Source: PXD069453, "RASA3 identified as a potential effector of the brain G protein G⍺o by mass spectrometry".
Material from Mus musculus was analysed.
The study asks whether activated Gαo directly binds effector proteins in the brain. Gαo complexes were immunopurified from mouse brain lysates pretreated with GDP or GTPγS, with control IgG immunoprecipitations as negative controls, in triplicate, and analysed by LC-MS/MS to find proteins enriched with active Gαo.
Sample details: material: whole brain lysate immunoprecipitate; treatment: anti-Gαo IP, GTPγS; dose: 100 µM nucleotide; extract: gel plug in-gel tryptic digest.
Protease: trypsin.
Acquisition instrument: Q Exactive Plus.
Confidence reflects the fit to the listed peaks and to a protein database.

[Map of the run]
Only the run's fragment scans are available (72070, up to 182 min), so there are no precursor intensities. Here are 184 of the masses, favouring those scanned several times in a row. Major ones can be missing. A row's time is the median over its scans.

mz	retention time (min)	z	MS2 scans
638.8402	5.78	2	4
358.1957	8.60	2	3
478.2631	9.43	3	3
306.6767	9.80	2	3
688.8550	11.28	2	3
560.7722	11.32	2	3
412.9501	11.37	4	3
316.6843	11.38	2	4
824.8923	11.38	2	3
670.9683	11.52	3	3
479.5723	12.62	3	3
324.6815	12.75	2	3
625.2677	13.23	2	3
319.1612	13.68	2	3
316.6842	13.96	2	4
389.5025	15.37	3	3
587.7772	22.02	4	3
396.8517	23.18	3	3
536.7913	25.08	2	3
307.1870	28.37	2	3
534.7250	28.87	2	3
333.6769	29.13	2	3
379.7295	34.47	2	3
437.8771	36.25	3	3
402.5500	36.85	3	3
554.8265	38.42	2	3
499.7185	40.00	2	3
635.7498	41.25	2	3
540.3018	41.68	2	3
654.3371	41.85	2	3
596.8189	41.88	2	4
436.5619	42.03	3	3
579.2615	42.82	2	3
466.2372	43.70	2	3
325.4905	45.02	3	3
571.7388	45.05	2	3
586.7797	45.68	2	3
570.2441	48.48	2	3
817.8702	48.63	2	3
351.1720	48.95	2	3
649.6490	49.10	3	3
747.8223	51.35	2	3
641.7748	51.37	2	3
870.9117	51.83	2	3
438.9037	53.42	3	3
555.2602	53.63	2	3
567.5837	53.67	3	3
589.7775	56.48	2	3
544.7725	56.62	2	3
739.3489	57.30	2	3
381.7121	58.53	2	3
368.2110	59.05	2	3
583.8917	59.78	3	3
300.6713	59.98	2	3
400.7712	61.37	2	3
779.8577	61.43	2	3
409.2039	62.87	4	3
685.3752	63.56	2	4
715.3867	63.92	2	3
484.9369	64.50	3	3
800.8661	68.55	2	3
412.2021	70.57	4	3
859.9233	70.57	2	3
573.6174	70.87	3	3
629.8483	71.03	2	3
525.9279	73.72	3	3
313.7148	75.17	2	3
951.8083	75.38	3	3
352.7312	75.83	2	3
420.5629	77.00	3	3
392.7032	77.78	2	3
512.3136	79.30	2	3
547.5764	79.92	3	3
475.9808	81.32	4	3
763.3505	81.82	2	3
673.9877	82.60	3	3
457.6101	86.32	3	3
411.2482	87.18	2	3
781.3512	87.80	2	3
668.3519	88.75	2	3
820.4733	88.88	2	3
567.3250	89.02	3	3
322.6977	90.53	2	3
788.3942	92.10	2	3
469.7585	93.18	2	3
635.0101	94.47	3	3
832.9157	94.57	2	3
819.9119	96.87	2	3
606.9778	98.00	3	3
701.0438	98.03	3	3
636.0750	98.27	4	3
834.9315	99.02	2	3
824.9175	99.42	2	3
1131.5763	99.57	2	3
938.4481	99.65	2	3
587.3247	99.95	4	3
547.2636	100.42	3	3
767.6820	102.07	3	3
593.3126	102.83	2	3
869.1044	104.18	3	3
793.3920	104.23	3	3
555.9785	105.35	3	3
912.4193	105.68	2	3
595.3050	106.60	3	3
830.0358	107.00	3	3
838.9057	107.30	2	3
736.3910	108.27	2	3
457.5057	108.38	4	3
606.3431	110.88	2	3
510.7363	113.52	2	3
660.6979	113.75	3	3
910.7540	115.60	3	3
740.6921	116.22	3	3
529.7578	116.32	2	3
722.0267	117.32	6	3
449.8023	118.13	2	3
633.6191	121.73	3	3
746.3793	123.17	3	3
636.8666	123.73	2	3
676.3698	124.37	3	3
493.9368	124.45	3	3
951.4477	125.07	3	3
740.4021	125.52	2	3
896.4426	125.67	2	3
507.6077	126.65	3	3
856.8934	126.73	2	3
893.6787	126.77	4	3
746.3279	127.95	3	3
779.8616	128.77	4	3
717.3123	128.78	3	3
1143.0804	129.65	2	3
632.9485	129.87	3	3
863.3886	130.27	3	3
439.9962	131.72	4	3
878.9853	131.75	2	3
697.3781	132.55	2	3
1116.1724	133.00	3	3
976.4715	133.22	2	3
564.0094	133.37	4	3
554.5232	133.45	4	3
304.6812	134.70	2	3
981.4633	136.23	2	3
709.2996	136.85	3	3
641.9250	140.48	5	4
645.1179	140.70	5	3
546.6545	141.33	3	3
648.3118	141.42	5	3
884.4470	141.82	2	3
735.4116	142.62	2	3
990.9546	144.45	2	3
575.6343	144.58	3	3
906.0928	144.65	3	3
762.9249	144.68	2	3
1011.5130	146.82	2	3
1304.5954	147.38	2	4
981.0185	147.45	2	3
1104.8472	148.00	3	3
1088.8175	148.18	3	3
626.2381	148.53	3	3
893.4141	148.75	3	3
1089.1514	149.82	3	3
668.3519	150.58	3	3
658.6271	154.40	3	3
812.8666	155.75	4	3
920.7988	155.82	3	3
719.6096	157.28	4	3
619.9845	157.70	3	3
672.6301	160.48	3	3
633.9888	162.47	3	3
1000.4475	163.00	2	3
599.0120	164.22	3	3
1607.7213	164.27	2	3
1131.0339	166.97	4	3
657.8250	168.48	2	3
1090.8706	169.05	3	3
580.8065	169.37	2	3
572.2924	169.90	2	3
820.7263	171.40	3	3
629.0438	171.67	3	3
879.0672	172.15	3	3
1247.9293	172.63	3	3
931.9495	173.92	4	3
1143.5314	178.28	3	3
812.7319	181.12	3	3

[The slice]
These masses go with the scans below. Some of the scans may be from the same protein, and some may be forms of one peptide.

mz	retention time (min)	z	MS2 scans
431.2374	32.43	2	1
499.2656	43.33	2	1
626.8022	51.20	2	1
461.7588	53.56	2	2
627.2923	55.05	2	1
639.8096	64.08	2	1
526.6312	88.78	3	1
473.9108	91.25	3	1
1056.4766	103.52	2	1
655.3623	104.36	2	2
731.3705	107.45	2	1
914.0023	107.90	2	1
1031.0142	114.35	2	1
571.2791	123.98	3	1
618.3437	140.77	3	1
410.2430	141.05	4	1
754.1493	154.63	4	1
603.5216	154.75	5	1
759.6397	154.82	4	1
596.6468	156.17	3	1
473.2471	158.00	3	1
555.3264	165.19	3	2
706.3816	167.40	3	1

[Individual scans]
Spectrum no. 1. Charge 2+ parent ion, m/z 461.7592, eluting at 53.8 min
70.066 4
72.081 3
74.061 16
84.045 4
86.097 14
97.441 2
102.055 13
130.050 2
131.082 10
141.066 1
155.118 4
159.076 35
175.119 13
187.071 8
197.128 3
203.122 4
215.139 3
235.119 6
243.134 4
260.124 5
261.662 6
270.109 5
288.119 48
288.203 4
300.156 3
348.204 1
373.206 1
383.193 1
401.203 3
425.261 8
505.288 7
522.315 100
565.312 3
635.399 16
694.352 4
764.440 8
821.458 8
Top hit: TGELPHLR
Conf.: firm
Next best: n/a
Labelled peaks: 175.119 [y_1], 288.203 [y_2], 425.261 [y_3], 522.315 [y_4], 261.662 [y_4 2+], 635.399 [y_5], 764.440 [y_6], 821.458 [y_7], 159.076 [b_2], 288.119 [b_3], 401.203 [b_4], 505.288 [y_4-NH3], 141.066 [b_2-H2O], 270.109 [b_3-H2O], 383.193 [b_4-H2O], 74.061 [a_1], 131.082 [a_2], 260.124 [a_3], 373.206 [a_4], 187.071 [int. GE], 215.139 [int. EL-CO], 235.119 [int. PH], 243.134 [int. EL], 300.156 [int. GEL], 348.204 [int. LPH], 70.066 [imm(P)], 84.045 [imm(E-H2O)], 86.097 [imm(L/I)], 102.055 [imm(E)]

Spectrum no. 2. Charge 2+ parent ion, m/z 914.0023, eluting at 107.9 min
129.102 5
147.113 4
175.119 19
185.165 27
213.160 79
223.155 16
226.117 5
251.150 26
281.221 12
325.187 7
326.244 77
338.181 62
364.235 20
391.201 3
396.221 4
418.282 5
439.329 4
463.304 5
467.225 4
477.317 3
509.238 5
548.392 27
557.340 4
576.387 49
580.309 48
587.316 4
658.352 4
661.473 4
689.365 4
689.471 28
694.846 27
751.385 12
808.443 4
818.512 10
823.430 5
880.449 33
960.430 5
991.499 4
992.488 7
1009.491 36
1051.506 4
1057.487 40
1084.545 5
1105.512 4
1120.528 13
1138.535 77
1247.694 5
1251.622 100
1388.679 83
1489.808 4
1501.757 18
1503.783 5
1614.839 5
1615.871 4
Top hit: VLLLHLEEGKDLEYR
Conf.: firm
Next best: n/a
Labelled peaks: 175.119 [y_1], 338.181 [y_2], 467.225 [y_3], 580.309 [y_4], 823.430 [y_6], 880.449 [y_7], 1009.491 [y_8], 1138.535 [y_9], 1251.622 [y_10], 1388.679 [y_11], 694.846 [y_11 2+], 1501.757 [y_12], 751.385 [y_12 2+], 1614.839 [y_13], 213.160 [b_2], 326.244 [b_3], 439.329 [b_4], 576.387 [b_5], 689.471 [b_6], 818.512 [b_7], 1247.694 [b_11], 1120.528 [y_9-H2O], 185.165 [a_2], 548.392 [a_5], 661.473 [a_6], 223.155 [int. LH-CO], 251.150 [int. LH], 364.235 [int. LLH], 477.317 [int. LLLH], 509.238 [int. HLEE]

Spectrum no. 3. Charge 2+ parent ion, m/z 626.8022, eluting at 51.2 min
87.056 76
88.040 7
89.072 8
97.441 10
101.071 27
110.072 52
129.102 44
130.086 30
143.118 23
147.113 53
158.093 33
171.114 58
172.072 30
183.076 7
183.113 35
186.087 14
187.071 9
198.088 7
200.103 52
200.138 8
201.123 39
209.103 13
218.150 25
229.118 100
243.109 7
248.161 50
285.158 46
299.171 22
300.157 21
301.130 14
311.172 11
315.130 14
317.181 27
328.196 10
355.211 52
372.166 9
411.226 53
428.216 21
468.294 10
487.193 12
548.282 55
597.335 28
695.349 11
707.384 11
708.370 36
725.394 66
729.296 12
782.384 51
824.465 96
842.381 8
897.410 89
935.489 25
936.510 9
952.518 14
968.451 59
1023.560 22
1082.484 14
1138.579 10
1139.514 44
Top hit: LGNADSFHYTK
Conf.: firm
Next best: n/a
Labelled peaks: 147.113 [y_1], 248.161 [y_2], 411.226 [y_3], 548.282 [y_4], 695.349 [y_5], 782.384 [y_6], 897.410 [y_7], 968.451 [y_8], 1082.484 [y_9], 1139.514 [y_10], 171.114 [b_2], 285.158 [b_3], 842.381 [b_8], 129.102 [y_1-H2O], 130.086 [y_1-NH3], 143.118 [a_2], 243.109 [int. GNA], 372.166 [int. SFH], 487.193 [int. DSFH], 87.056 [imm(N)], 88.040 [imm(D)], 110.072 [imm(H)]
Probable co-eluting peptide: LDAQVQELHAK (2+, m/z 626.34): 218.150 [y_2], 229.118 [b_2], 300.157 [b_3], 355.211 [y_3], 428.216 [b_4], 468.294 [y_4], 597.335 [y_5], 725.394 [y_6], 824.465 [y_7], 952.518 [y_8], 1023.560 [y_9], 1138.579 [y_10]

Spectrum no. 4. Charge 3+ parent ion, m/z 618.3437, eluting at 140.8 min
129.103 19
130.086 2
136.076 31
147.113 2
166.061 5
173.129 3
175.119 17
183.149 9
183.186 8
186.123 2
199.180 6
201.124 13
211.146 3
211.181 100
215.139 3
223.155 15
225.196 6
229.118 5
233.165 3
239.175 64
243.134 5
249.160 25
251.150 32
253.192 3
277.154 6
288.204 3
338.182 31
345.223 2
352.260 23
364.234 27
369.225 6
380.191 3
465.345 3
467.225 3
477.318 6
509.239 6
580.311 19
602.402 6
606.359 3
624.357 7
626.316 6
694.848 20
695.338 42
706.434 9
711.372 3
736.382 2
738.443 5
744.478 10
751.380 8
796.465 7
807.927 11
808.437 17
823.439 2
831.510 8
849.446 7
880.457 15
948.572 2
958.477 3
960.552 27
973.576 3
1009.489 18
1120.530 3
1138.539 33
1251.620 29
Against scan 2, this peptide measures about 26.02 Da heavier. The peaks in common include scan 2's y_4, y_6, y_7, y_8, y_9, y_10, y_11 2+ and y_12 2+. Shifted by that mass: that scan's b_2 to 239.175, b_3 to 352.260, b_4 to 465.345, b_5 to 602.402.
Top hit: [Delta:H(2)C(2)]-VLLLHLEEGKDLEYR
Conf.: good
Next best: n/a
Labelled peaks: 175.119 [y_1], 338.182 [y_2], 467.225 [y_3], 580.311 [y_4], 695.338 [y_5], 823.439 [y_6], 880.457 [y_7], 1009.489 [y_8], 1138.539 [y_9], 1251.620 [y_10], 626.316 [y_10 2+], 694.848 [y_11 2+], 751.380 [y_12 2+], 807.927 [y_13 2+], 239.175 [b_2], 352.260 [b_3], 465.345 [b_4], 602.402 [b_5], 973.576 [b_8], 1120.530 [y_9-H2O], 211.181 [a_2], 186.123 [int. GK], 201.124 [int. DL-CO], 215.139 [int. LE-CO], 223.155 [int. LH-CO], 229.118 [int. DL], 243.134 [int. LE], 251.150 [int. LH], 364.234 [int. LLH], 380.191 [int. HLE], 477.318 [int. LLLH], 509.239 [int. HLEE], 136.076 [imm(Y)]

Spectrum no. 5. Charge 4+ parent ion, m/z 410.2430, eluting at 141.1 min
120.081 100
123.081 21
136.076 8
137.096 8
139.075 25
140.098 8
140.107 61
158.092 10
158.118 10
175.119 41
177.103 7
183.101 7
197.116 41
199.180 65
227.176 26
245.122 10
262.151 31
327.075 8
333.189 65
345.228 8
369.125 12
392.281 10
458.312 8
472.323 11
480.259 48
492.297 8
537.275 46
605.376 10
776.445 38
Top hit: ILAGILHLGNVGFASR
Conf.: good
Next best: n/a
Labelled peaks: 175.119 [y_1], 262.151 [y_2], 333.189 [y_3], 480.259 [y_4], 537.275 [y_5], 227.176 [b_2], 158.092 [y_1-NH3], 245.122 [y_2-NH3], 199.180 [a_2], 120.081 [imm(F)]

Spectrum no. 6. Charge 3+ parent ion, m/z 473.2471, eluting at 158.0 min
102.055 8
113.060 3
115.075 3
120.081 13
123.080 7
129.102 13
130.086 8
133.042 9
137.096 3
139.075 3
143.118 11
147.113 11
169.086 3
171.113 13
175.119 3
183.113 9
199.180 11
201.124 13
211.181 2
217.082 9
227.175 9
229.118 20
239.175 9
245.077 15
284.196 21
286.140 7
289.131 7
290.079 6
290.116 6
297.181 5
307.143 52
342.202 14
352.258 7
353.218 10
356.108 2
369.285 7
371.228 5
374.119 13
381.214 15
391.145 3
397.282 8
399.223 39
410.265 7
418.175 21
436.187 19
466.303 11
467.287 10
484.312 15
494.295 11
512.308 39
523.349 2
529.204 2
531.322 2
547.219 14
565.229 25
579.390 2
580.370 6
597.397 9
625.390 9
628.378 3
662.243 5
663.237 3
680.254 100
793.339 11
Top hit: LGILDLLDEEC[Carbamidomethyl]K
Conf.: firm
Next best: n/a
Labelled peaks: 147.113 [y_1], 307.143 [y_2], 436.187 [y_3], 565.229 [y_4], 680.254 [y_5], 793.339 [y_6], 171.113 [b_2], 284.196 [b_3], 397.282 [b_4], 512.308 [b_5], 625.390 [b_6], 129.102 [y_1-H2O], 130.086 [y_1-NH3], 289.131 [y_2-H2O], 290.116 [y_2-NH3], 418.175 [y_3-H2O], 547.219 [y_4-H2O], 662.243 [y_5-H2O], 494.295 [b_5-H2O], 143.118 [a_2], 369.285 [a_4], 484.312 [a_5], 597.397 [a_6], 199.180 [int. IL-CO], 201.124 [int. LD-CO], 217.082 [int. DE-CO], 227.175 [int. IL], 229.118 [int. LD], 245.077 [int. DE], 290.079 [int. EC[Carbamidomethyl]], 342.202 [int. ILD], 356.108 [int. DEE-H2O], 374.119 [int. DEE], 399.223 [int. GILD], 102.055 [imm(E)], 133.042 [imm(C(cam))]

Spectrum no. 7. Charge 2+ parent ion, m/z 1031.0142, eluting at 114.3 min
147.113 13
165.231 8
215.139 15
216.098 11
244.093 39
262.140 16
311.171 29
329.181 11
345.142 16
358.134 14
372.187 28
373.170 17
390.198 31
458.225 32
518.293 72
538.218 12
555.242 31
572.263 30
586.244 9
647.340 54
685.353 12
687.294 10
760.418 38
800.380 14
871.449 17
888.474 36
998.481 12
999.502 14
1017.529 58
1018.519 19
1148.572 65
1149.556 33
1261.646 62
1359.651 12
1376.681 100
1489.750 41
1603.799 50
Top hit: LTNENLDLMEQLEKQDK
Conf.: firm
Next best: n/a
Labelled peaks: 147.113 [y_1], 262.140 [y_2], 390.198 [y_3], 518.293 [y_4], 647.340 [y_5], 760.418 [y_6], 888.474 [y_7], 1017.529 [y_8], 1148.572 [y_9], 1261.646 [y_10], 1376.681 [y_11], 1489.750 [y_12], 1603.799 [y_13], 215.139 [b_2], 329.181 [b_3], 458.225 [b_4], 572.263 [b_5], 685.353 [b_6], 800.380 [b_7], 372.187 [y_3-H2O], 373.170 [y_3-NH3], 871.449 [y_7-NH3], 999.502 [y_8-H2O], 1359.651 [y_11-NH3], 311.171 [b_3-H2O], 555.242 [b_5-NH3], 216.098 [int. TN], 244.093 [int. NE], 345.142 [int. TNE], 358.134 [int. NEN]

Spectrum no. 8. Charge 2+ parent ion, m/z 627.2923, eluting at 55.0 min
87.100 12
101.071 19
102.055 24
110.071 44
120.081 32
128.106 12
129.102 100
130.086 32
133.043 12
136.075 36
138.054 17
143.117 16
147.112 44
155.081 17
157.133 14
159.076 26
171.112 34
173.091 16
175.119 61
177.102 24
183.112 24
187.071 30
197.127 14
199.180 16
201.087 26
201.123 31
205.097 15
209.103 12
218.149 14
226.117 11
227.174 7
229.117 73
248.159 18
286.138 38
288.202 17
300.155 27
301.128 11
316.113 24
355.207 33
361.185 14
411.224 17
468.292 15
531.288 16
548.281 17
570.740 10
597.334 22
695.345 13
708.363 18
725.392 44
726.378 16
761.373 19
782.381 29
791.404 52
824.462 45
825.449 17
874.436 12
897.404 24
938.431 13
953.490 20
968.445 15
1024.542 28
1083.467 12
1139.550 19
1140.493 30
Against scan 3, this peptide measures about 0.98 Da heavier. Recurring here: that scan's y_1, y_2, y_3, y_4, y_5, y_6, y_7 and y_8. Shifted by that mass: that scan's b_3 to 286.138, y_9 to 1083.467, y_10 to 1140.493.
Top hit: LGN[Deamidated]ADSFHYTK
Conf.: firm
Next best: n/a
Labelled peaks: 147.112 [y_1], 248.159 [y_2], 411.224 [y_3], 548.281 [y_4], 695.345 [y_5], 782.381 [y_6], 897.404 [y_7], 968.445 [y_8], 1083.467 [y_9], 1140.493 [y_10], 171.112 [b_2], 286.138 [b_3], 129.102 [y_1-H2O], 130.086 [y_1-NH3], 143.117 [a_2], 110.071 [imm(H)], 120.081 [imm(F)], 136.075 [imm(Y)]

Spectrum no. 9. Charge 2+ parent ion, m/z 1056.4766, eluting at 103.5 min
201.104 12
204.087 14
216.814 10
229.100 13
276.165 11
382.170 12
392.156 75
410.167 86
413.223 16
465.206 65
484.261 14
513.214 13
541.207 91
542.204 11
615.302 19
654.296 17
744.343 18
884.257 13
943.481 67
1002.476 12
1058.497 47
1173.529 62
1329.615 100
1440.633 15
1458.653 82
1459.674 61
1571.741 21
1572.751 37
Top hit: [Gln->pyro-Glu]-QGGSPMIEGVDDAKEMAHTR
Conf.: firm
Next best: n/a
Labelled peaks: 276.165 [y_2], 413.223 [y_3], 484.261 [y_4], 615.302 [y_5], 744.343 [y_6], 943.481 [y_8], 1058.497 [y_9], 1173.529 [y_10], 1329.615 [y_12], 1458.653 [y_13], 1571.741 [y_14], 410.167 [b_5], 541.207 [b_6], 654.296 [b_7], 1440.633 [y_13-H2O], 392.156 [b_5-H2O], 382.170 [a_5], 513.214 [a_6], 201.104 [int. PM-CO], 229.100 [int. PM], 1572.751 [y_14 isotope]

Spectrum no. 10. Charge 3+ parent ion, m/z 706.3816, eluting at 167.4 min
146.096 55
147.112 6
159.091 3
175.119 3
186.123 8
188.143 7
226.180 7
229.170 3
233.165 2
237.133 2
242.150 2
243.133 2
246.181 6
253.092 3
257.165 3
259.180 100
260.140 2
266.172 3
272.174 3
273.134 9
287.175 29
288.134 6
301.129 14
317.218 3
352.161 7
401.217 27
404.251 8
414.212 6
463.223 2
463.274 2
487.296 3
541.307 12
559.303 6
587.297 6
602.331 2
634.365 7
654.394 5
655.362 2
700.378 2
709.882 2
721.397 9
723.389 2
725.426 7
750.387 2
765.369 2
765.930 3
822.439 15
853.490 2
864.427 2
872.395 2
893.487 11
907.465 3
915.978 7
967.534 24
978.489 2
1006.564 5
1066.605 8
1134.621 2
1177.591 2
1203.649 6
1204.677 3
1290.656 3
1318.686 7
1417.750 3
Top hit: [Delta:H(2)C(2)]-LFNWIVDHVNQALHSAVK
Conf.: good
Next best: n/a
Labelled peaks: 147.112 [y_1], 246.181 [y_2], 317.218 [y_3], 404.251 [y_4], 541.307 [y_5], 654.394 [y_6], 725.426 [y_7], 853.490 [y_8], 967.534 [y_9], 1066.605 [y_10], 1203.649 [y_11], 602.331 [y_11 2+], 1318.686 [y_12], 1417.750 [y_13], 765.930 [y_14 2+], 915.978 [y_16 2+], 287.175 [b_2], 401.217 [b_3], 587.297 [b_4], 700.378 [b_5], 907.465 [y_16-NH3 2+], 259.180 [a_2], 559.303 [a_4], 237.133 [int. HV], 253.092 [int. DH], 273.134 [int. NW-CO], 301.129 [int. NW], 352.161 [int. VDH], 414.212 [int. NWI], 159.091 [imm(W)]

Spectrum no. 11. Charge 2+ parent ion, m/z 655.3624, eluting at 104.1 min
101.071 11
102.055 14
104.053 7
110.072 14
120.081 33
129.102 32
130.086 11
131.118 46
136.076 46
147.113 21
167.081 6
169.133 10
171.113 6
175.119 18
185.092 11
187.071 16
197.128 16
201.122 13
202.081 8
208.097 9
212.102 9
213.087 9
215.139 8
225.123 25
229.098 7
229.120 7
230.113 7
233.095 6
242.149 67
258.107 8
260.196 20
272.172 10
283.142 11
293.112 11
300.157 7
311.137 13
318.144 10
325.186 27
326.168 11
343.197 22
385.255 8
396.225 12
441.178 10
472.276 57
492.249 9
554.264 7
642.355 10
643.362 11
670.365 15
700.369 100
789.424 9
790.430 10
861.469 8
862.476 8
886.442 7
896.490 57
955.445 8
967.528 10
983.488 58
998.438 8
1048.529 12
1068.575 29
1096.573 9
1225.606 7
Top hit: LQTAPVPMPDLK
Conf.: firm
Next best: n/a
Labelled peaks: 147.113 [y_1], 260.196 [y_2], 472.276 [y_4], 700.369 [y_6], 896.490 [y_8], 967.528 [y_9], 1068.575 [y_10], 242.149 [b_2], 343.197 [b_3], 129.102 [y_1-H2O], 130.086 [y_1-NH3], 225.123 [b_2-NH3], 325.186 [b_3-H2O], 326.168 [b_3-NH3], 396.225 [b_4-H2O], 169.133 [int. PV-CO], 185.092 [int. PD-CO], 197.128 [int. PV], 201.122 [int. DL-CO], 212.102 [int. QT-H2O], 213.087 [int. PD], 229.120 [int. DL], 230.113 [int. QT], 441.178 [int. PMPD], 554.264 [int. PMPDL], 101.071 [imm(Q)], 104.053 [imm(M)]
Probable co-eluting peptide: IQTSFYELPTDSHASLR (3+, m/z 655.66): 175.119 [y_1], 670.365 [y_6], 886.442 [y_8], 983.488 [y_9], 1096.573 [y_10]

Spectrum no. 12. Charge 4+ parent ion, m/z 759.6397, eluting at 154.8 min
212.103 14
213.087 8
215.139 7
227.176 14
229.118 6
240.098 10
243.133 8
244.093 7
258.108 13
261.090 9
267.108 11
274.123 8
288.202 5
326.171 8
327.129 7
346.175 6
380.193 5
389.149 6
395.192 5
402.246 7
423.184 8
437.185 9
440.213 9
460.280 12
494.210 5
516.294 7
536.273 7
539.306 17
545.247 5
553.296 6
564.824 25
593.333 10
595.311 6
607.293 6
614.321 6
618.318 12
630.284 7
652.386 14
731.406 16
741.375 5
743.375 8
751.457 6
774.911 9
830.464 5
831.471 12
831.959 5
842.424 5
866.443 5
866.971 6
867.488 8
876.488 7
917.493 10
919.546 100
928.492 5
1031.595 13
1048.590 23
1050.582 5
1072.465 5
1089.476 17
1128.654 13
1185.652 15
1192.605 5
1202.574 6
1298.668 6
Top hit: NPDILVGENDLTALSYLHEPAVLHNLR and a sodium ion in place of a proton (+21.982 Da), position not fixed by the fragments
Conf.: good
Next best: n/a
Labelled peaks: 288.202 [y_2], 402.246 [y_3], 539.306 [y_4], 652.386 [y_5], 751.457 [y_6], 919.546 [y_8], 460.280 [y_8 2+], 1048.590 [y_9], 1185.652 [y_10], 593.333 [y_10 2+], 731.406 [y_12 2+], 774.911 [y_13 2+], 831.471 [y_14 2+], 866.971 [y_15 2+], 917.493 [y_16 2+], 1298.668 [y_23 2+], 212.103 [b_2], 327.129 [b_3], 440.213 [b_4], 553.296 [b_5], 1089.476 [b_10], 1202.574 [b_11], 1192.605 [b_22 2+], 516.294 [y_9-NH3 2+], 423.184 [b_4-NH3], 536.273 [b_5-NH3], 1072.465 [b_10-NH3], 213.087 [int. PD], 215.139 [int. LT], 227.176 [int. IL], 229.118 [int. DI], 267.108 [int. HE], 326.171 [int. PDI], 380.193 [int. LHE]

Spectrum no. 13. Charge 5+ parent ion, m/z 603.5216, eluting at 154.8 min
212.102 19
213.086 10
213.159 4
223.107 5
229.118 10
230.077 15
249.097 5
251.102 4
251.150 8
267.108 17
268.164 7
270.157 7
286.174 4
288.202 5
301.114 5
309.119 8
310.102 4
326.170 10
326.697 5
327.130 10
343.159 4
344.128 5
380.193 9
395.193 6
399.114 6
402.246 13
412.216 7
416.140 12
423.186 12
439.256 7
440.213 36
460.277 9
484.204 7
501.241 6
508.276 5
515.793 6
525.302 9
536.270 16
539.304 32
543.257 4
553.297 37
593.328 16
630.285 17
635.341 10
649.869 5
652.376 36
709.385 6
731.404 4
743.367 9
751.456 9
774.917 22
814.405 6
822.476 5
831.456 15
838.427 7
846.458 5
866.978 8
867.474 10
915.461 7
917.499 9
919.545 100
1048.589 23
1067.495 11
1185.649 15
Against scan 12, this peptide measures about 21.96 Da lighter. Shared peaks include that scan's y_9, y_10, y_10 2+, y_12 2+, y_13 2+, y_14 2+, y_15 2+ and y_16 2+. Moved by the same mass: that scan's b_10 to 1067.495.
Top hit: NPDILVGENDLTALSYLHEPAVLHNLR
Conf.: firm
Next best: n/a
Labelled peaks: 288.202 [y_2], 402.246 [y_3], 539.304 [y_4], 270.157 [y_4 2+], 326.697 [y_5 2+], 751.456 [y_6], 919.545 [y_8], 460.277 [y_8 2+], 1048.589 [y_9], 1185.649 [y_10], 593.328 [y_10 2+], 649.869 [y_11 2+], 731.404 [y_12 2+], 774.917 [y_13 2+], 831.456 [y_14 2+], 866.978 [y_15 2+], 917.499 [y_16 2+], 212.102 [b_2], 327.130 [b_3], 440.213 [b_4], 553.297 [b_5], 709.385 [b_7], 838.427 [b_8], 1067.495 [b_10], 515.793 [y_9-H2O 2+], 309.119 [b_3-H2O], 310.102 [b_3-NH3], 423.186 [b_4-NH3], 536.270 [b_5-NH3], 635.341 [b_6-NH3], 412.216 [a_4], 525.302 [a_5], 213.086 [int. PD], 213.159 [int. LV], 223.107 [int. SY-CO], 229.118 [int. DI], 230.077 [int. ND], 249.097 [int. HE-H2O], 251.102 [int. SY], 251.150 [int. LH], 267.108 [int. HE], 268.164 [int. PAV], 286.174 [int. LTA], 301.114 [int. GEN], 326.170 [int. PDI], 343.159 [int. NDL], 380.193 [int. LHE], 416.140 [int. GEND], 439.256 [int. PDIL], 501.241 [int. SYLH], 543.257 [int. YLHE], 867.474 [y_15 2+ isotope]

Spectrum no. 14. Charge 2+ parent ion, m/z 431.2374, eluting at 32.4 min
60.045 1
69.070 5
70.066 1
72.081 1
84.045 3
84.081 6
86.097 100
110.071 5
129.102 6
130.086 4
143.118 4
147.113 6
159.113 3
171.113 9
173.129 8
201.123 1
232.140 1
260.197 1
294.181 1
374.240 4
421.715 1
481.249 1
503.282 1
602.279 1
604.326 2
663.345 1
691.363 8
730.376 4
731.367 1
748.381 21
Top hit: IGSTENLK
Conf.: firm
Next best: n/a
Labelled peaks: 147.113 [y_1], 260.197 [y_2], 374.240 [y_3], 503.282 [y_4], 604.326 [y_5], 691.363 [y_6], 748.381 [y_7], 171.113 [b_2], 602.279 [b_6], 129.102 [y_1-H2O], 130.086 [y_1-NH3], 730.376 [y_7-H2O], 143.118 [a_2], 60.045 [imm(S)], 84.045 [imm(E-H2O)], 84.081 [imm(K-NH3)], 86.097 [imm(L/I)]

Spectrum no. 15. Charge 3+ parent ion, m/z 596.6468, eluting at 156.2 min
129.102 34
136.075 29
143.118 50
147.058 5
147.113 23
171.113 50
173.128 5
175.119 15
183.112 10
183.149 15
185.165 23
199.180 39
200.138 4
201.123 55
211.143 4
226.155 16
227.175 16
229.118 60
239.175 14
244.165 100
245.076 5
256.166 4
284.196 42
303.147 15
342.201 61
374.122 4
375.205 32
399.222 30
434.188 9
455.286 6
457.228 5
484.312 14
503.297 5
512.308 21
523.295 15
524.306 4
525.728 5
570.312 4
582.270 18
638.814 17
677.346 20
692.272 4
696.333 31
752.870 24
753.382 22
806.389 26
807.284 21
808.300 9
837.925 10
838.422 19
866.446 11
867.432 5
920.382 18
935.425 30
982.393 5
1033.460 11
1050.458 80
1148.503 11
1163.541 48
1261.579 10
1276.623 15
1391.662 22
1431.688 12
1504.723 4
Compared with scan 6, the neutral mass is about 370.20 Da heavier. Recurring here: scan 6's b_2, b_3, b_5 and y_1. Shifted by that mass: that scan's y_2 to 677.346 (y_5 here), y_3 to 806.389 (y_6 here), y_4 to 935.425 (y_7 here), y_5 to 1050.458 (y_8 here), y_6 to 1163.541 (y_9 here).
Top hit: LGILDLLDEEC[Propionamide]KMPK
Conf.: good
Next best: n/a
Labelled peaks: 147.113 [y_1], 244.165 [y_2], 375.205 [y_3], 503.297 [y_4], 677.346 [y_5], 806.389 [y_6], 935.425 [y_7], 1050.458 [y_8], 525.728 [y_8 2+], 1163.541 [y_9], 582.270 [y_9 2+], 1276.623 [y_10], 638.814 [y_10 2+], 1391.662 [y_11], 696.333 [y_11 2+], 1504.723 [y_12], 752.870 [y_12 2+], 837.925 [y_14 2+], 171.113 [b_2], 284.196 [b_3], 512.308 [b_5], 129.102 [y_1-H2O], 226.155 [y_2-H2O], 143.118 [a_2], 484.312 [a_5], 199.180 [int. IL-CO], 201.123 [int. LD-CO], 227.175 [int. IL], 229.118 [int. LD], 245.076 [int. DE], 303.147 [int. C[Propionamide]K], 342.201 [int. ILD], 374.122 [int. DEE], 399.222 [int. GILD], 434.188 [int. C[Propionamide]KM], 455.286 [int. ILDL], 457.228 [int. DLLD], 838.422 [y_14 2+ isotope]

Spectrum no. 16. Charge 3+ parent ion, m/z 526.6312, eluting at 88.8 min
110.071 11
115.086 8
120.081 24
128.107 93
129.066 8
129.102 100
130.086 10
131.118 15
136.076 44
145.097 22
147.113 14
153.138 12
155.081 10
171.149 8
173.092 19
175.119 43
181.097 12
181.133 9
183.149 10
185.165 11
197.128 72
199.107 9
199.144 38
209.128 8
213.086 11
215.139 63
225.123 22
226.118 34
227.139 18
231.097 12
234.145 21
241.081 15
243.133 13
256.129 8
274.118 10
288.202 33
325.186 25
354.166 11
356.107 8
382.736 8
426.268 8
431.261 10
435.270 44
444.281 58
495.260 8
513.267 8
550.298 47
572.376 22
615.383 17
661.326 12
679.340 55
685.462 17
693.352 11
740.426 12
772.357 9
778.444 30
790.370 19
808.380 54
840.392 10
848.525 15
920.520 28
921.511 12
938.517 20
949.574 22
Top hit: [Acetyl]-LATATETYIKPISK
Conf.: good
Next best: n/a
Labelled peaks: 147.113 [y_1], 234.145 [y_2], 444.281 [y_4], 572.376 [y_5], 685.462 [y_6], 848.525 [y_7], 949.574 [y_8], 227.139 [b_2], 129.102 [y_1-H2O], 130.086 [y_1-NH3], 426.268 [y_4-H2O], 209.128 [b_2-H2O], 128.107 [a_1], 199.144 [a_2], 136.076 [imm(Y)]

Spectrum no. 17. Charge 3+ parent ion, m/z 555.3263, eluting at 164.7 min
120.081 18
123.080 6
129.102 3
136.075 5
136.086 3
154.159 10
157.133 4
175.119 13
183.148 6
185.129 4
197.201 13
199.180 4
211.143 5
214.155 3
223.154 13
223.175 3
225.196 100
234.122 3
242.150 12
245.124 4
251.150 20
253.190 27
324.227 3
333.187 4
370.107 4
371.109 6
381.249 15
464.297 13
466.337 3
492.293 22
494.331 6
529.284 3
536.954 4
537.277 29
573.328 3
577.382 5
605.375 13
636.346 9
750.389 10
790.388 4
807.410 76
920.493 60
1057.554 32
Compared with scan 5, this peptide measures about 26.01 Da heavier. Shared peaks include that scan's y_1, y_3 and y_5. Moved by the same mass: scan 5's b_2 to 253.190.
Top hit: [Delta:H(2)C(2)]-ILAGILHLGNVGFASR
Conf.: good
Next best: n/a
Labelled peaks: 175.119 [y_1], 333.187 [y_3], 537.277 [y_5], 636.346 [y_6], 750.389 [y_7], 807.410 [y_8], 920.493 [y_9], 1057.554 [y_10], 529.284 [y_10 2+], 253.190 [b_2], 324.227 [b_3], 381.249 [b_4], 494.331 [b_5], 245.124 [y_2-NH3], 790.388 [y_8-NH3], 225.196 [a_2], 466.337 [a_5], 157.133 [int. LA-CO], 185.129 [int. LA], 223.154 [int. LH-CO], 242.150 [int. LAG], 251.150 [int. LH], 120.081 [imm(F)]

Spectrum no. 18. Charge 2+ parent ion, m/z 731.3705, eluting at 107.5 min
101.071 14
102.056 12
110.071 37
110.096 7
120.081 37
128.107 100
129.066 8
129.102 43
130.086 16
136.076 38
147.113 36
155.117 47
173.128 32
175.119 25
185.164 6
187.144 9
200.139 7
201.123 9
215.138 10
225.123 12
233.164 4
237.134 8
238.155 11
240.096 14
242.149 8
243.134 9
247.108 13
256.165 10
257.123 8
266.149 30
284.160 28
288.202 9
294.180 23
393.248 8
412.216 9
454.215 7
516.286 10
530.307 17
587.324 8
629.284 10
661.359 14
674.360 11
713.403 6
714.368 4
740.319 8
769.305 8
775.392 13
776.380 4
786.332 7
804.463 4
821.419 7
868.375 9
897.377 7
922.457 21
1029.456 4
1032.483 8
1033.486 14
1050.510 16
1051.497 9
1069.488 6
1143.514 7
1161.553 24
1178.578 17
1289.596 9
Top hit: [Acetyl]-LQQQFNMHVFK
Conf.: good
Next best: n/a
Labelled peaks: 147.113 [y_1], 294.180 [y_2], 393.248 [y_3], 530.307 [y_4], 775.392 [y_6], 922.457 [y_7], 1050.510 [y_8], 1178.578 [y_9], 284.160 [b_2], 412.216 [b_3], 1069.488 [b_8], 129.102 [y_1-H2O], 130.086 [y_1-NH3], 1033.486 [y_8-NH3], 1161.553 [y_9-NH3], 1289.596 [y_10-NH3], 266.149 [b_2-H2O], 128.107 [a_1], 256.165 [a_2], 237.134 [int. HV], 257.123 [int. QQ], 101.071 [imm(Q)], 110.071 [imm(H)], 120.081 [imm(F)]

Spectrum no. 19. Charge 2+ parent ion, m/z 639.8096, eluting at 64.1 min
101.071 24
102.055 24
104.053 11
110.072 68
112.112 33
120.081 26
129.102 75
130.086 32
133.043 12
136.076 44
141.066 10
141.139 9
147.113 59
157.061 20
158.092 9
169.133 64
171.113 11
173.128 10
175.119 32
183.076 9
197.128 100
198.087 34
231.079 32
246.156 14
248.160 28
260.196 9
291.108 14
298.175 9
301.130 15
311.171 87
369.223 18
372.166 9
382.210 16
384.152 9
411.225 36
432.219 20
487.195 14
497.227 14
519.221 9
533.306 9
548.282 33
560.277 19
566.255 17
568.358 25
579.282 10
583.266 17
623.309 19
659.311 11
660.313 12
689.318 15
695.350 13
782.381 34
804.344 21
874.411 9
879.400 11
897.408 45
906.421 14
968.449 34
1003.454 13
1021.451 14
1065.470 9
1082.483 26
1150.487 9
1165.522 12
Top hit: unidentified

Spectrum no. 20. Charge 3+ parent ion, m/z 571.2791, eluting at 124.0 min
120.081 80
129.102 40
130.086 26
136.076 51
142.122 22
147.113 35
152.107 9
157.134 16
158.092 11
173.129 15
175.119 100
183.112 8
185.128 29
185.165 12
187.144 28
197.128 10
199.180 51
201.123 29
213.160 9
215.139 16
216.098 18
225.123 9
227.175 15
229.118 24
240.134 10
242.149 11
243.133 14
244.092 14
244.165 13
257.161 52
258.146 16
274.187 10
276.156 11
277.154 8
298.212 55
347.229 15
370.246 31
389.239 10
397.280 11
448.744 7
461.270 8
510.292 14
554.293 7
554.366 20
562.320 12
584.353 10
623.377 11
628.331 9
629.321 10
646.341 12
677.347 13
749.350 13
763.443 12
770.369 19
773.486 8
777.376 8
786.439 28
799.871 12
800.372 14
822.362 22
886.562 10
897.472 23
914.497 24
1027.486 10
Against scan 7, the neutral mass is about 349.20 Da lighter. The peaks in common include scan 7's b_2 and y_1. Moved by the same mass: that scan's y_11 to 1027.486 (y_8 here).
Top hit: LTNENLDLMEQLEK with a sodium ion in place of a proton (+21.982 Da) (unlocalised)
Conf.: good
Next best: n/a
Labelled peaks: 147.113 [y_1], 276.156 [y_2], 389.239 [y_3], 646.341 [y_5], 777.376 [y_6], 1027.486 [y_8], 749.350 [y_12 2+], 799.871 [y_13 2+], 215.139 [b_2], 822.362 [b_7], 129.102 [y_1-H2O], 130.086 [y_1-NH3], 258.146 [y_2-H2O], 628.331 [y_5-H2O], 629.321 [y_5-NH3], 197.128 [b_2-H2O], 187.144 [a_2], 800.372 [y_13 2+ isotope]

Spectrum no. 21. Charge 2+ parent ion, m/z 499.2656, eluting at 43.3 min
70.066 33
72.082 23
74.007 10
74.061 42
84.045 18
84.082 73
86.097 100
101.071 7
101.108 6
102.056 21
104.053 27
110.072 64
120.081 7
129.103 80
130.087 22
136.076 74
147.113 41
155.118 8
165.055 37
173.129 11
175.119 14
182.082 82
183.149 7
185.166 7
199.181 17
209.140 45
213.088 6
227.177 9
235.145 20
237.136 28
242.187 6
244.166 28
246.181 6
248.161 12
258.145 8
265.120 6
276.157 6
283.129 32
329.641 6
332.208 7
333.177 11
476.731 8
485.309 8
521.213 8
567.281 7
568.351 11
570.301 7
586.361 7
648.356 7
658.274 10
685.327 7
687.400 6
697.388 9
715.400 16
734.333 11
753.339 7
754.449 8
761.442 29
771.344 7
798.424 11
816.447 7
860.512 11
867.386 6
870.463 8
Top hit: KLATATETY
Conf.: firm
Next best: n/a
Labelled peaks: 182.082 [y_1], 283.129 [y_2], 242.187 [b_2], 485.309 [b_5], 586.361 [b_6], 715.400 [b_7], 816.447 [b_8], 265.120 [y_2-H2O], 568.351 [b_6-H2O], 697.388 [b_7-H2O], 101.108 [a_1], 74.061 [imm(T)], 84.045 [imm(E-H2O)], 84.082 [imm(K-NH3)], 86.097 [imm(L/I)], 102.056 [imm(E)], 136.076 [imm(Y)]

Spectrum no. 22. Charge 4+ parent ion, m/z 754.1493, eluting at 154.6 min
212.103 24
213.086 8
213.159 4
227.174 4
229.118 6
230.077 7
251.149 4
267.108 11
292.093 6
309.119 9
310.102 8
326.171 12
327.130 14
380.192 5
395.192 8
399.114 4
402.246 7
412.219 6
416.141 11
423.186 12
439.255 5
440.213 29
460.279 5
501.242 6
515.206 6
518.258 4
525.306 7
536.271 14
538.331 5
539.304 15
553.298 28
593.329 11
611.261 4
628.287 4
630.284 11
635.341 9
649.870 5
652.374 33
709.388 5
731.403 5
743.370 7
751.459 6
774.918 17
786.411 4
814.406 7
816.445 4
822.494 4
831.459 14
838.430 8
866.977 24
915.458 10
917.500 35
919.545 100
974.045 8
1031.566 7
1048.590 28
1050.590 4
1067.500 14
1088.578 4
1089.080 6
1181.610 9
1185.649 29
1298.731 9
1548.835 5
The same neutral mass as scan 13, in a different charge state and at about the same time. The peaks in common include that scan's y_10, y_10 2+, y_11 2+, y_12 2+, y_13 2+, y_14 2+, y_15 2+ and y_16 2+.
Top hit: NPDILVGENDLTALSYLHEPAVLHNLR
Conf.: firm
Next best: n/a
Labelled peaks: 402.246 [y_3], 539.304 [y_4], 751.459 [y_6], 822.494 [y_7], 919.545 [y_8], 460.279 [y_8 2+], 1048.590 [y_9], 1185.649 [y_10], 593.329 [y_10 2+], 1298.731 [y_11], 649.870 [y_11 2+], 731.403 [y_12 2+], 1548.835 [y_13], 774.918 [y_13 2+], 831.459 [y_14 2+], 866.977 [y_15 2+], 917.500 [y_16 2+], 974.045 [y_17 2+], 1031.566 [y_18 2+], 1088.578 [y_19 2+], 212.103 [b_2], 327.130 [b_3], 440.213 [b_4], 553.298 [b_5], 709.388 [b_7], 838.430 [b_8], 1067.500 [b_10], 1181.610 [b_22 2+], 309.119 [b_3-H2O], 310.102 [b_3-NH3], 423.186 [b_4-NH3], 536.271 [b_5-NH3], 635.341 [b_6-NH3], 412.219 [a_4], 525.306 [a_5], 213.086 [int. PD], 213.159 [int. LV], 227.174 [int. IL], 229.118 [int. DI], 230.077 [int. ND], 251.149 [int. LH], 267.108 [int. HE], 326.171 [int. PDI], 380.192 [int. LHE], 416.141 [int. GEND], 439.255 [int. PDIL], 501.242 [int. SYLH], 1089.080 [y_19 2+ isotope]

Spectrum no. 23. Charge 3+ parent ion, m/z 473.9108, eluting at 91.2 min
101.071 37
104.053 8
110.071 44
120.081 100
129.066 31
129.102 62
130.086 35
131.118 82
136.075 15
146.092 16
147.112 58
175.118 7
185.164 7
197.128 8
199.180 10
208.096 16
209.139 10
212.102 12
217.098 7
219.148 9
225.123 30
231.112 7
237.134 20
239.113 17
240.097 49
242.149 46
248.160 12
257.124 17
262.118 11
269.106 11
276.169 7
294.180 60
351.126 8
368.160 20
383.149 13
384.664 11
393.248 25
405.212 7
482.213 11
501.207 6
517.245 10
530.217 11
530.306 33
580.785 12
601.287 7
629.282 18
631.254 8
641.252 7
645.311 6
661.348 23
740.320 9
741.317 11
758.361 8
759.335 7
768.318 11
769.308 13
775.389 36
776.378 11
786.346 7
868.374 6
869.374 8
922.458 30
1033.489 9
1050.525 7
Compared with scan 18, this peptide measures about 42.02 Da lighter. The peaks in common include that scan's y_1, y_2, y_3, y_4, y_6, y_7 and y_8. Moved by the same mass: that scan's b_2 to 242.149.
Top hit: LQQQFNMHVFK
Conf.: firm
Next best: n/a
Labelled peaks: 147.112 [y_1], 294.180 [y_2], 393.248 [y_3], 197.128 [y_3 2+], 530.306 [y_4], 661.348 [y_5], 775.389 [y_6], 922.458 [y_7], 1050.525 [y_8], 242.149 [b_2], 129.102 [y_1-H2O], 130.086 [y_1-NH3], 276.169 [y_2-H2O], 758.361 [y_6-NH3], 1033.489 [y_8-NH3], 517.245 [y_8-NH3 2+], 645.311 [y_10-NH3 2+], 225.123 [b_2-NH3], 209.139 [int. HV-CO], 237.134 [int. HV], 257.124 [int. QQ], 262.118 [int. FN], 269.106 [int. MH], 383.149 [int. NMH], 482.213 [int. NMHV], 530.217 [int. FNMH], 101.071 [imm(Q)], 104.053 [imm(M)], 110.071 [imm(H)], 120.081 [imm(F)]

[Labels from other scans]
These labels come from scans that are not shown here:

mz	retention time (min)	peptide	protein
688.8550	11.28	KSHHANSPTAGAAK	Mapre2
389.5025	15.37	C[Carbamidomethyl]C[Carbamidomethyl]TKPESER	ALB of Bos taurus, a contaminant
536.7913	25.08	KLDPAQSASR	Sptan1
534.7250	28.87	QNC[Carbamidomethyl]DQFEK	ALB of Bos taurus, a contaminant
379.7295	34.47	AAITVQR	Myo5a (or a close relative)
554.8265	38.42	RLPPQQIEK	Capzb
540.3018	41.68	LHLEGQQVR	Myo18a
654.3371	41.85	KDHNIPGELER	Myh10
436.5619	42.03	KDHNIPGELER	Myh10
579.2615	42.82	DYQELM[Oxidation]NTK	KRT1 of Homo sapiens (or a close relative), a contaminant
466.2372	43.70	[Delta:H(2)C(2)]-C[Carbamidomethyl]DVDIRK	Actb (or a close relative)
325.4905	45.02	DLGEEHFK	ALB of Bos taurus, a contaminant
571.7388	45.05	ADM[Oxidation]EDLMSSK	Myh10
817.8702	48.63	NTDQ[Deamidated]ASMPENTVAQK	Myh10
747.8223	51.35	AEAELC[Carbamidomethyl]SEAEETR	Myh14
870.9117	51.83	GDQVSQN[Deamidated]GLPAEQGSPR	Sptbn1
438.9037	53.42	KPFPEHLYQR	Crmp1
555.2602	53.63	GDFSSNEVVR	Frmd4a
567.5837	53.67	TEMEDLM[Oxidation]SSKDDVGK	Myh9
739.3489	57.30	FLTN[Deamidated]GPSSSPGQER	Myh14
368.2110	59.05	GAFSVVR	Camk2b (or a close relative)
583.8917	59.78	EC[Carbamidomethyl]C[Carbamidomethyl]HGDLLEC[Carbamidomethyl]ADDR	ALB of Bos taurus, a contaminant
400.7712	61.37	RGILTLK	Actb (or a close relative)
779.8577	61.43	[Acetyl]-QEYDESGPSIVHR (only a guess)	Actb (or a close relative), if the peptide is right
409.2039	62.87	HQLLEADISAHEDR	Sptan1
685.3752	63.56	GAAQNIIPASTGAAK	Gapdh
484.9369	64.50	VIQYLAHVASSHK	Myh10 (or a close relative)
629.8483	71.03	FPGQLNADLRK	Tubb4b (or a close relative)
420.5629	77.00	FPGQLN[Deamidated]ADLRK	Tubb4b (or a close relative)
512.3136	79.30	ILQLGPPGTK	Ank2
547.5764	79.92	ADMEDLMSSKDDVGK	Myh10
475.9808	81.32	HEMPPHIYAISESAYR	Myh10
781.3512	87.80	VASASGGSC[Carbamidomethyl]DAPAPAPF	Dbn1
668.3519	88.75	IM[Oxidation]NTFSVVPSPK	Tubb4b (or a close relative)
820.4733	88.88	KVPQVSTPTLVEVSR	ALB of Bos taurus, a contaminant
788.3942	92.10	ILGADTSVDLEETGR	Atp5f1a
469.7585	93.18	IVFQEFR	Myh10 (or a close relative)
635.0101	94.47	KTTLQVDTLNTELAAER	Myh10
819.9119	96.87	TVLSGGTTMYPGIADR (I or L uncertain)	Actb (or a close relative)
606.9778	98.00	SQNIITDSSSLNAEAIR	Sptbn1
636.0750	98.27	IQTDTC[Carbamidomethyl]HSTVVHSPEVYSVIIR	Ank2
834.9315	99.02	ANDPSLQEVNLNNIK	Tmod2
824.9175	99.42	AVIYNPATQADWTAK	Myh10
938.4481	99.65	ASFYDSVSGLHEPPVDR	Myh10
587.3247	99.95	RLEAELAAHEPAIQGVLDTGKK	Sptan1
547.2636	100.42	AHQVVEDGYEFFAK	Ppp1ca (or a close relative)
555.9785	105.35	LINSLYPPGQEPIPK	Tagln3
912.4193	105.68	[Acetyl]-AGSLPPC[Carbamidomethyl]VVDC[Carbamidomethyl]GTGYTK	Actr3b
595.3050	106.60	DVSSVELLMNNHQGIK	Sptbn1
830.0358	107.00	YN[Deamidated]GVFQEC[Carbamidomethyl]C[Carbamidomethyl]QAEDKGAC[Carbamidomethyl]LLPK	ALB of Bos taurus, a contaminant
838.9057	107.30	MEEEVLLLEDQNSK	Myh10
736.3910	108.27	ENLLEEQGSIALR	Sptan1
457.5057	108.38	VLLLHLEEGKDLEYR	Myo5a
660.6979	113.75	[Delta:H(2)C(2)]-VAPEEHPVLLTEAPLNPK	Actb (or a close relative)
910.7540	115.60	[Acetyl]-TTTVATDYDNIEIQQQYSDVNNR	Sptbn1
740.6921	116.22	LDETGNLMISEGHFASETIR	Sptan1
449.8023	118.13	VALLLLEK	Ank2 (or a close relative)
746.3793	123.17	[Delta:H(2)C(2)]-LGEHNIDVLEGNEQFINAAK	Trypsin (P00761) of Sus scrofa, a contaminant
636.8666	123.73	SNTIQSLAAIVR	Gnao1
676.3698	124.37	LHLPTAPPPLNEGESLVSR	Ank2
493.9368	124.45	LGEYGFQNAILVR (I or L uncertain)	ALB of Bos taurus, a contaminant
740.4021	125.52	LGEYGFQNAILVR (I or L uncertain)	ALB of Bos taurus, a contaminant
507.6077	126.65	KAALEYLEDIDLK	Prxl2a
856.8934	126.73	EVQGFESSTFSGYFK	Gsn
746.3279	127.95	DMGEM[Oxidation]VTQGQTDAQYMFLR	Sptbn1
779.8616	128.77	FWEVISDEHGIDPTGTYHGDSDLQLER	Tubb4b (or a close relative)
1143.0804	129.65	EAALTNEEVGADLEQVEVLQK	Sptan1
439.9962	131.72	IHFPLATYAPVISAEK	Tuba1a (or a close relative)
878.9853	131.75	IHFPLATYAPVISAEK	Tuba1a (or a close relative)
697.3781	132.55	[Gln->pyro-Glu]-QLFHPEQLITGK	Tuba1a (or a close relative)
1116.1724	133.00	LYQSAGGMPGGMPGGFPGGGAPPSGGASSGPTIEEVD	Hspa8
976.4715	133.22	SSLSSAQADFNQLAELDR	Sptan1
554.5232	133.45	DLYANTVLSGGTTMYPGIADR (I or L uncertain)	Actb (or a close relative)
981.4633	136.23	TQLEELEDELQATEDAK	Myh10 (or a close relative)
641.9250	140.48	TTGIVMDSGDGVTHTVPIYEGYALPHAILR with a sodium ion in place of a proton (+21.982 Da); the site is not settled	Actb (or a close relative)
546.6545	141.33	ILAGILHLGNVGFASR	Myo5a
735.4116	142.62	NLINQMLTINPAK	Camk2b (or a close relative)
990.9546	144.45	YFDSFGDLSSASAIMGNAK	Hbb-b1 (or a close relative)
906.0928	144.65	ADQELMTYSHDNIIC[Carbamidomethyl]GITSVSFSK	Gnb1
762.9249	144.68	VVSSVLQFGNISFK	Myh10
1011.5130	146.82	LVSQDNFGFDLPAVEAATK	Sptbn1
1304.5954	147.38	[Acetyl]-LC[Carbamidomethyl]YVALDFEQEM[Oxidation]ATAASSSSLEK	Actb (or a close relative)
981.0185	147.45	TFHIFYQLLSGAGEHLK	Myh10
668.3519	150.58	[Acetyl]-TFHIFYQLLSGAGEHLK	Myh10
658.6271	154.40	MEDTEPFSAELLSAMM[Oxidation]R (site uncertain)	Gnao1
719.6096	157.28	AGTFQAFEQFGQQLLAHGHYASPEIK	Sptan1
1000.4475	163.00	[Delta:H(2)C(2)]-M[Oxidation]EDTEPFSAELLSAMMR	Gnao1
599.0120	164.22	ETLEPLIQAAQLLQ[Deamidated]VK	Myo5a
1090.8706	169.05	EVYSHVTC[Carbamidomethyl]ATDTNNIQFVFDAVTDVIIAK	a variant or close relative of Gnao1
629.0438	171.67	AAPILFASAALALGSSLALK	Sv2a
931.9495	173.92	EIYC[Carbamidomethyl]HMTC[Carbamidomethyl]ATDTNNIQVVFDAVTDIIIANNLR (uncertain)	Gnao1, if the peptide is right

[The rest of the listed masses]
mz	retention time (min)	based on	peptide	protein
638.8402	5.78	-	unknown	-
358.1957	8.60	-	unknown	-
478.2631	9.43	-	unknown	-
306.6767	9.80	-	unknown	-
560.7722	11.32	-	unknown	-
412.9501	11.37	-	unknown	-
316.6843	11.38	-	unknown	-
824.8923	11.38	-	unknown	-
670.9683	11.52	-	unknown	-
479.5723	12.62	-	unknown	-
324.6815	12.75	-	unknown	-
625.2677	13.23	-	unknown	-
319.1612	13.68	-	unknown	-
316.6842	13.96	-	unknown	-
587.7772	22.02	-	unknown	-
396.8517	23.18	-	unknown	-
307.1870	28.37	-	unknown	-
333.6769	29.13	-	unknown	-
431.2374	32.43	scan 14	IGSTENLK	Mapt
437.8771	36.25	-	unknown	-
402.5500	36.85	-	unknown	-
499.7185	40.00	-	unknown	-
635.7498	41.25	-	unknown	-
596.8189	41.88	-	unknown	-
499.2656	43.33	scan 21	KLATATETY	Myo5a
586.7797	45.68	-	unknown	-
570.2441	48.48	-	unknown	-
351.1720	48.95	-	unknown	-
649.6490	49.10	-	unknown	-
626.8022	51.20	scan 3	LGNADSFHYTK	Myo5a
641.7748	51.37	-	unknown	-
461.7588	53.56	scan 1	TGELPHLR	Myo5a
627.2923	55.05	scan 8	LGN[Deamidated]ADSFHYTK	Myo5a
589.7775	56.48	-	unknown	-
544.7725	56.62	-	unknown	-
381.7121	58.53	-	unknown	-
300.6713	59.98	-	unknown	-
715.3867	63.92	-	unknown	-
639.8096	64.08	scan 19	unknown	-
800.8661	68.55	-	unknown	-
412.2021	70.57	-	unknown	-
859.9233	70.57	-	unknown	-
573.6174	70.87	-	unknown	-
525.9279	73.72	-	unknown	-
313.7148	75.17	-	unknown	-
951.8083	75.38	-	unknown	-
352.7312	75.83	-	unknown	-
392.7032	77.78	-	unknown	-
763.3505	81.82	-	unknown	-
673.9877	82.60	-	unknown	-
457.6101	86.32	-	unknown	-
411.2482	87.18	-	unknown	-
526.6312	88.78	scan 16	[Acetyl]-LATATETYIKPISK	Myo5a
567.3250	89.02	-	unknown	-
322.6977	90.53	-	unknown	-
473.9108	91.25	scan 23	LQQQFNMHVFK	Myo5a
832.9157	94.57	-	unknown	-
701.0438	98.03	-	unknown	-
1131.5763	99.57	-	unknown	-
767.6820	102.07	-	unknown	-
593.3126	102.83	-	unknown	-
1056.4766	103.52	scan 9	[Gln->pyro-Glu]-QGGSPMIEGVDDAKEMAHTR	Myo5a
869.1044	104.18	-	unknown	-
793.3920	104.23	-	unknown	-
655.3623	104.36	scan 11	LQTAPVPMPDLK	Mapt
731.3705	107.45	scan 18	[Acetyl]-LQQQFNMHVFK	Myo5a
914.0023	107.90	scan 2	VLLLHLEEGKDLEYR	Myo5a
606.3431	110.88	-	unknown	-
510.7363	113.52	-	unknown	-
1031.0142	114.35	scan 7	LTNENLDLMEQLEKQDK	a variant or close relative of Myo5a
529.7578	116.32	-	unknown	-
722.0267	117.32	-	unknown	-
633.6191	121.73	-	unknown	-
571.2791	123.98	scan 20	LTNENLDLMEQLEK + a sodium ion in place of a proton (+21.982 Da) (site open)	a variant or close relative of Myo5a
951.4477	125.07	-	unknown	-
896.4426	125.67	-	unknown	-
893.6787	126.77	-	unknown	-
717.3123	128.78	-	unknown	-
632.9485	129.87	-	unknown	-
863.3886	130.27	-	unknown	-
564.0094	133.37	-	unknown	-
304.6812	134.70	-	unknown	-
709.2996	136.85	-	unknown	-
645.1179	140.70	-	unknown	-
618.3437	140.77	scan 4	[Delta:H(2)C(2)]-VLLLHLEEGKDLEYR	Myo5a
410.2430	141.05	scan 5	ILAGILHLGNVGFASR	Myo5a
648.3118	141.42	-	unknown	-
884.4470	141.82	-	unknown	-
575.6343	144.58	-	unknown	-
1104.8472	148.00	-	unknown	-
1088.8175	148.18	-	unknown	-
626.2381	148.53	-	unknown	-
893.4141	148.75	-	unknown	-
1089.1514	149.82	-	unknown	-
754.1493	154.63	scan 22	NPDILVGENDLTALSYLHEPAVLHNLR	Myo5a
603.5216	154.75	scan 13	NPDILVGENDLTALSYLHEPAVLHNLR	Myo5a
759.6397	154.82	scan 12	NPDILVGENDLTALSYLHEPAVLHNLR, carrying a sodium ion in place of a proton (+21.982 Da) at an undetermined site	Myo5a
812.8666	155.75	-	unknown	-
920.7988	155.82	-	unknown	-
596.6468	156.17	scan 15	LGILDLLDEEC[Propionamide]KMPK	Myo5a
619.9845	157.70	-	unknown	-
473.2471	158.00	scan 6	LGILDLLDEEC[Carbamidomethyl]K	Myo5a (or a close relative)
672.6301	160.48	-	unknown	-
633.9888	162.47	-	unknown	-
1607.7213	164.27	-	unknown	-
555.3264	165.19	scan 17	[Delta:H(2)C(2)]-ILAGILHLGNVGFASR	Myo5a
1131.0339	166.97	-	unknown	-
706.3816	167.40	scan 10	[Delta:H(2)C(2)]-LFNWIVDHVNQALHSAVK	Myo5a
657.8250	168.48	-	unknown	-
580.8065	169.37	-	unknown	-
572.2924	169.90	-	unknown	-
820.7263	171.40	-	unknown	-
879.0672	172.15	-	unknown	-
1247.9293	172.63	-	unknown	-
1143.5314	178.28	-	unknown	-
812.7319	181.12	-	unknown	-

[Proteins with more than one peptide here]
- Scans 1, 2, 3, 4, 5, 6, 7, 8, 9, 10, 12, 13, 15, 16, 17, 18, 20, 21, 22 and 23: 14 peptides of Unconventional myosin-Va (Myo5a, Q99104) or of its close relatives.
- Scans 11 and 14: 2 peptides of Microtubule-associated protein tau (Mapt, P10637). These scans cover residues 535-546 and 552-559 of its 733 residues.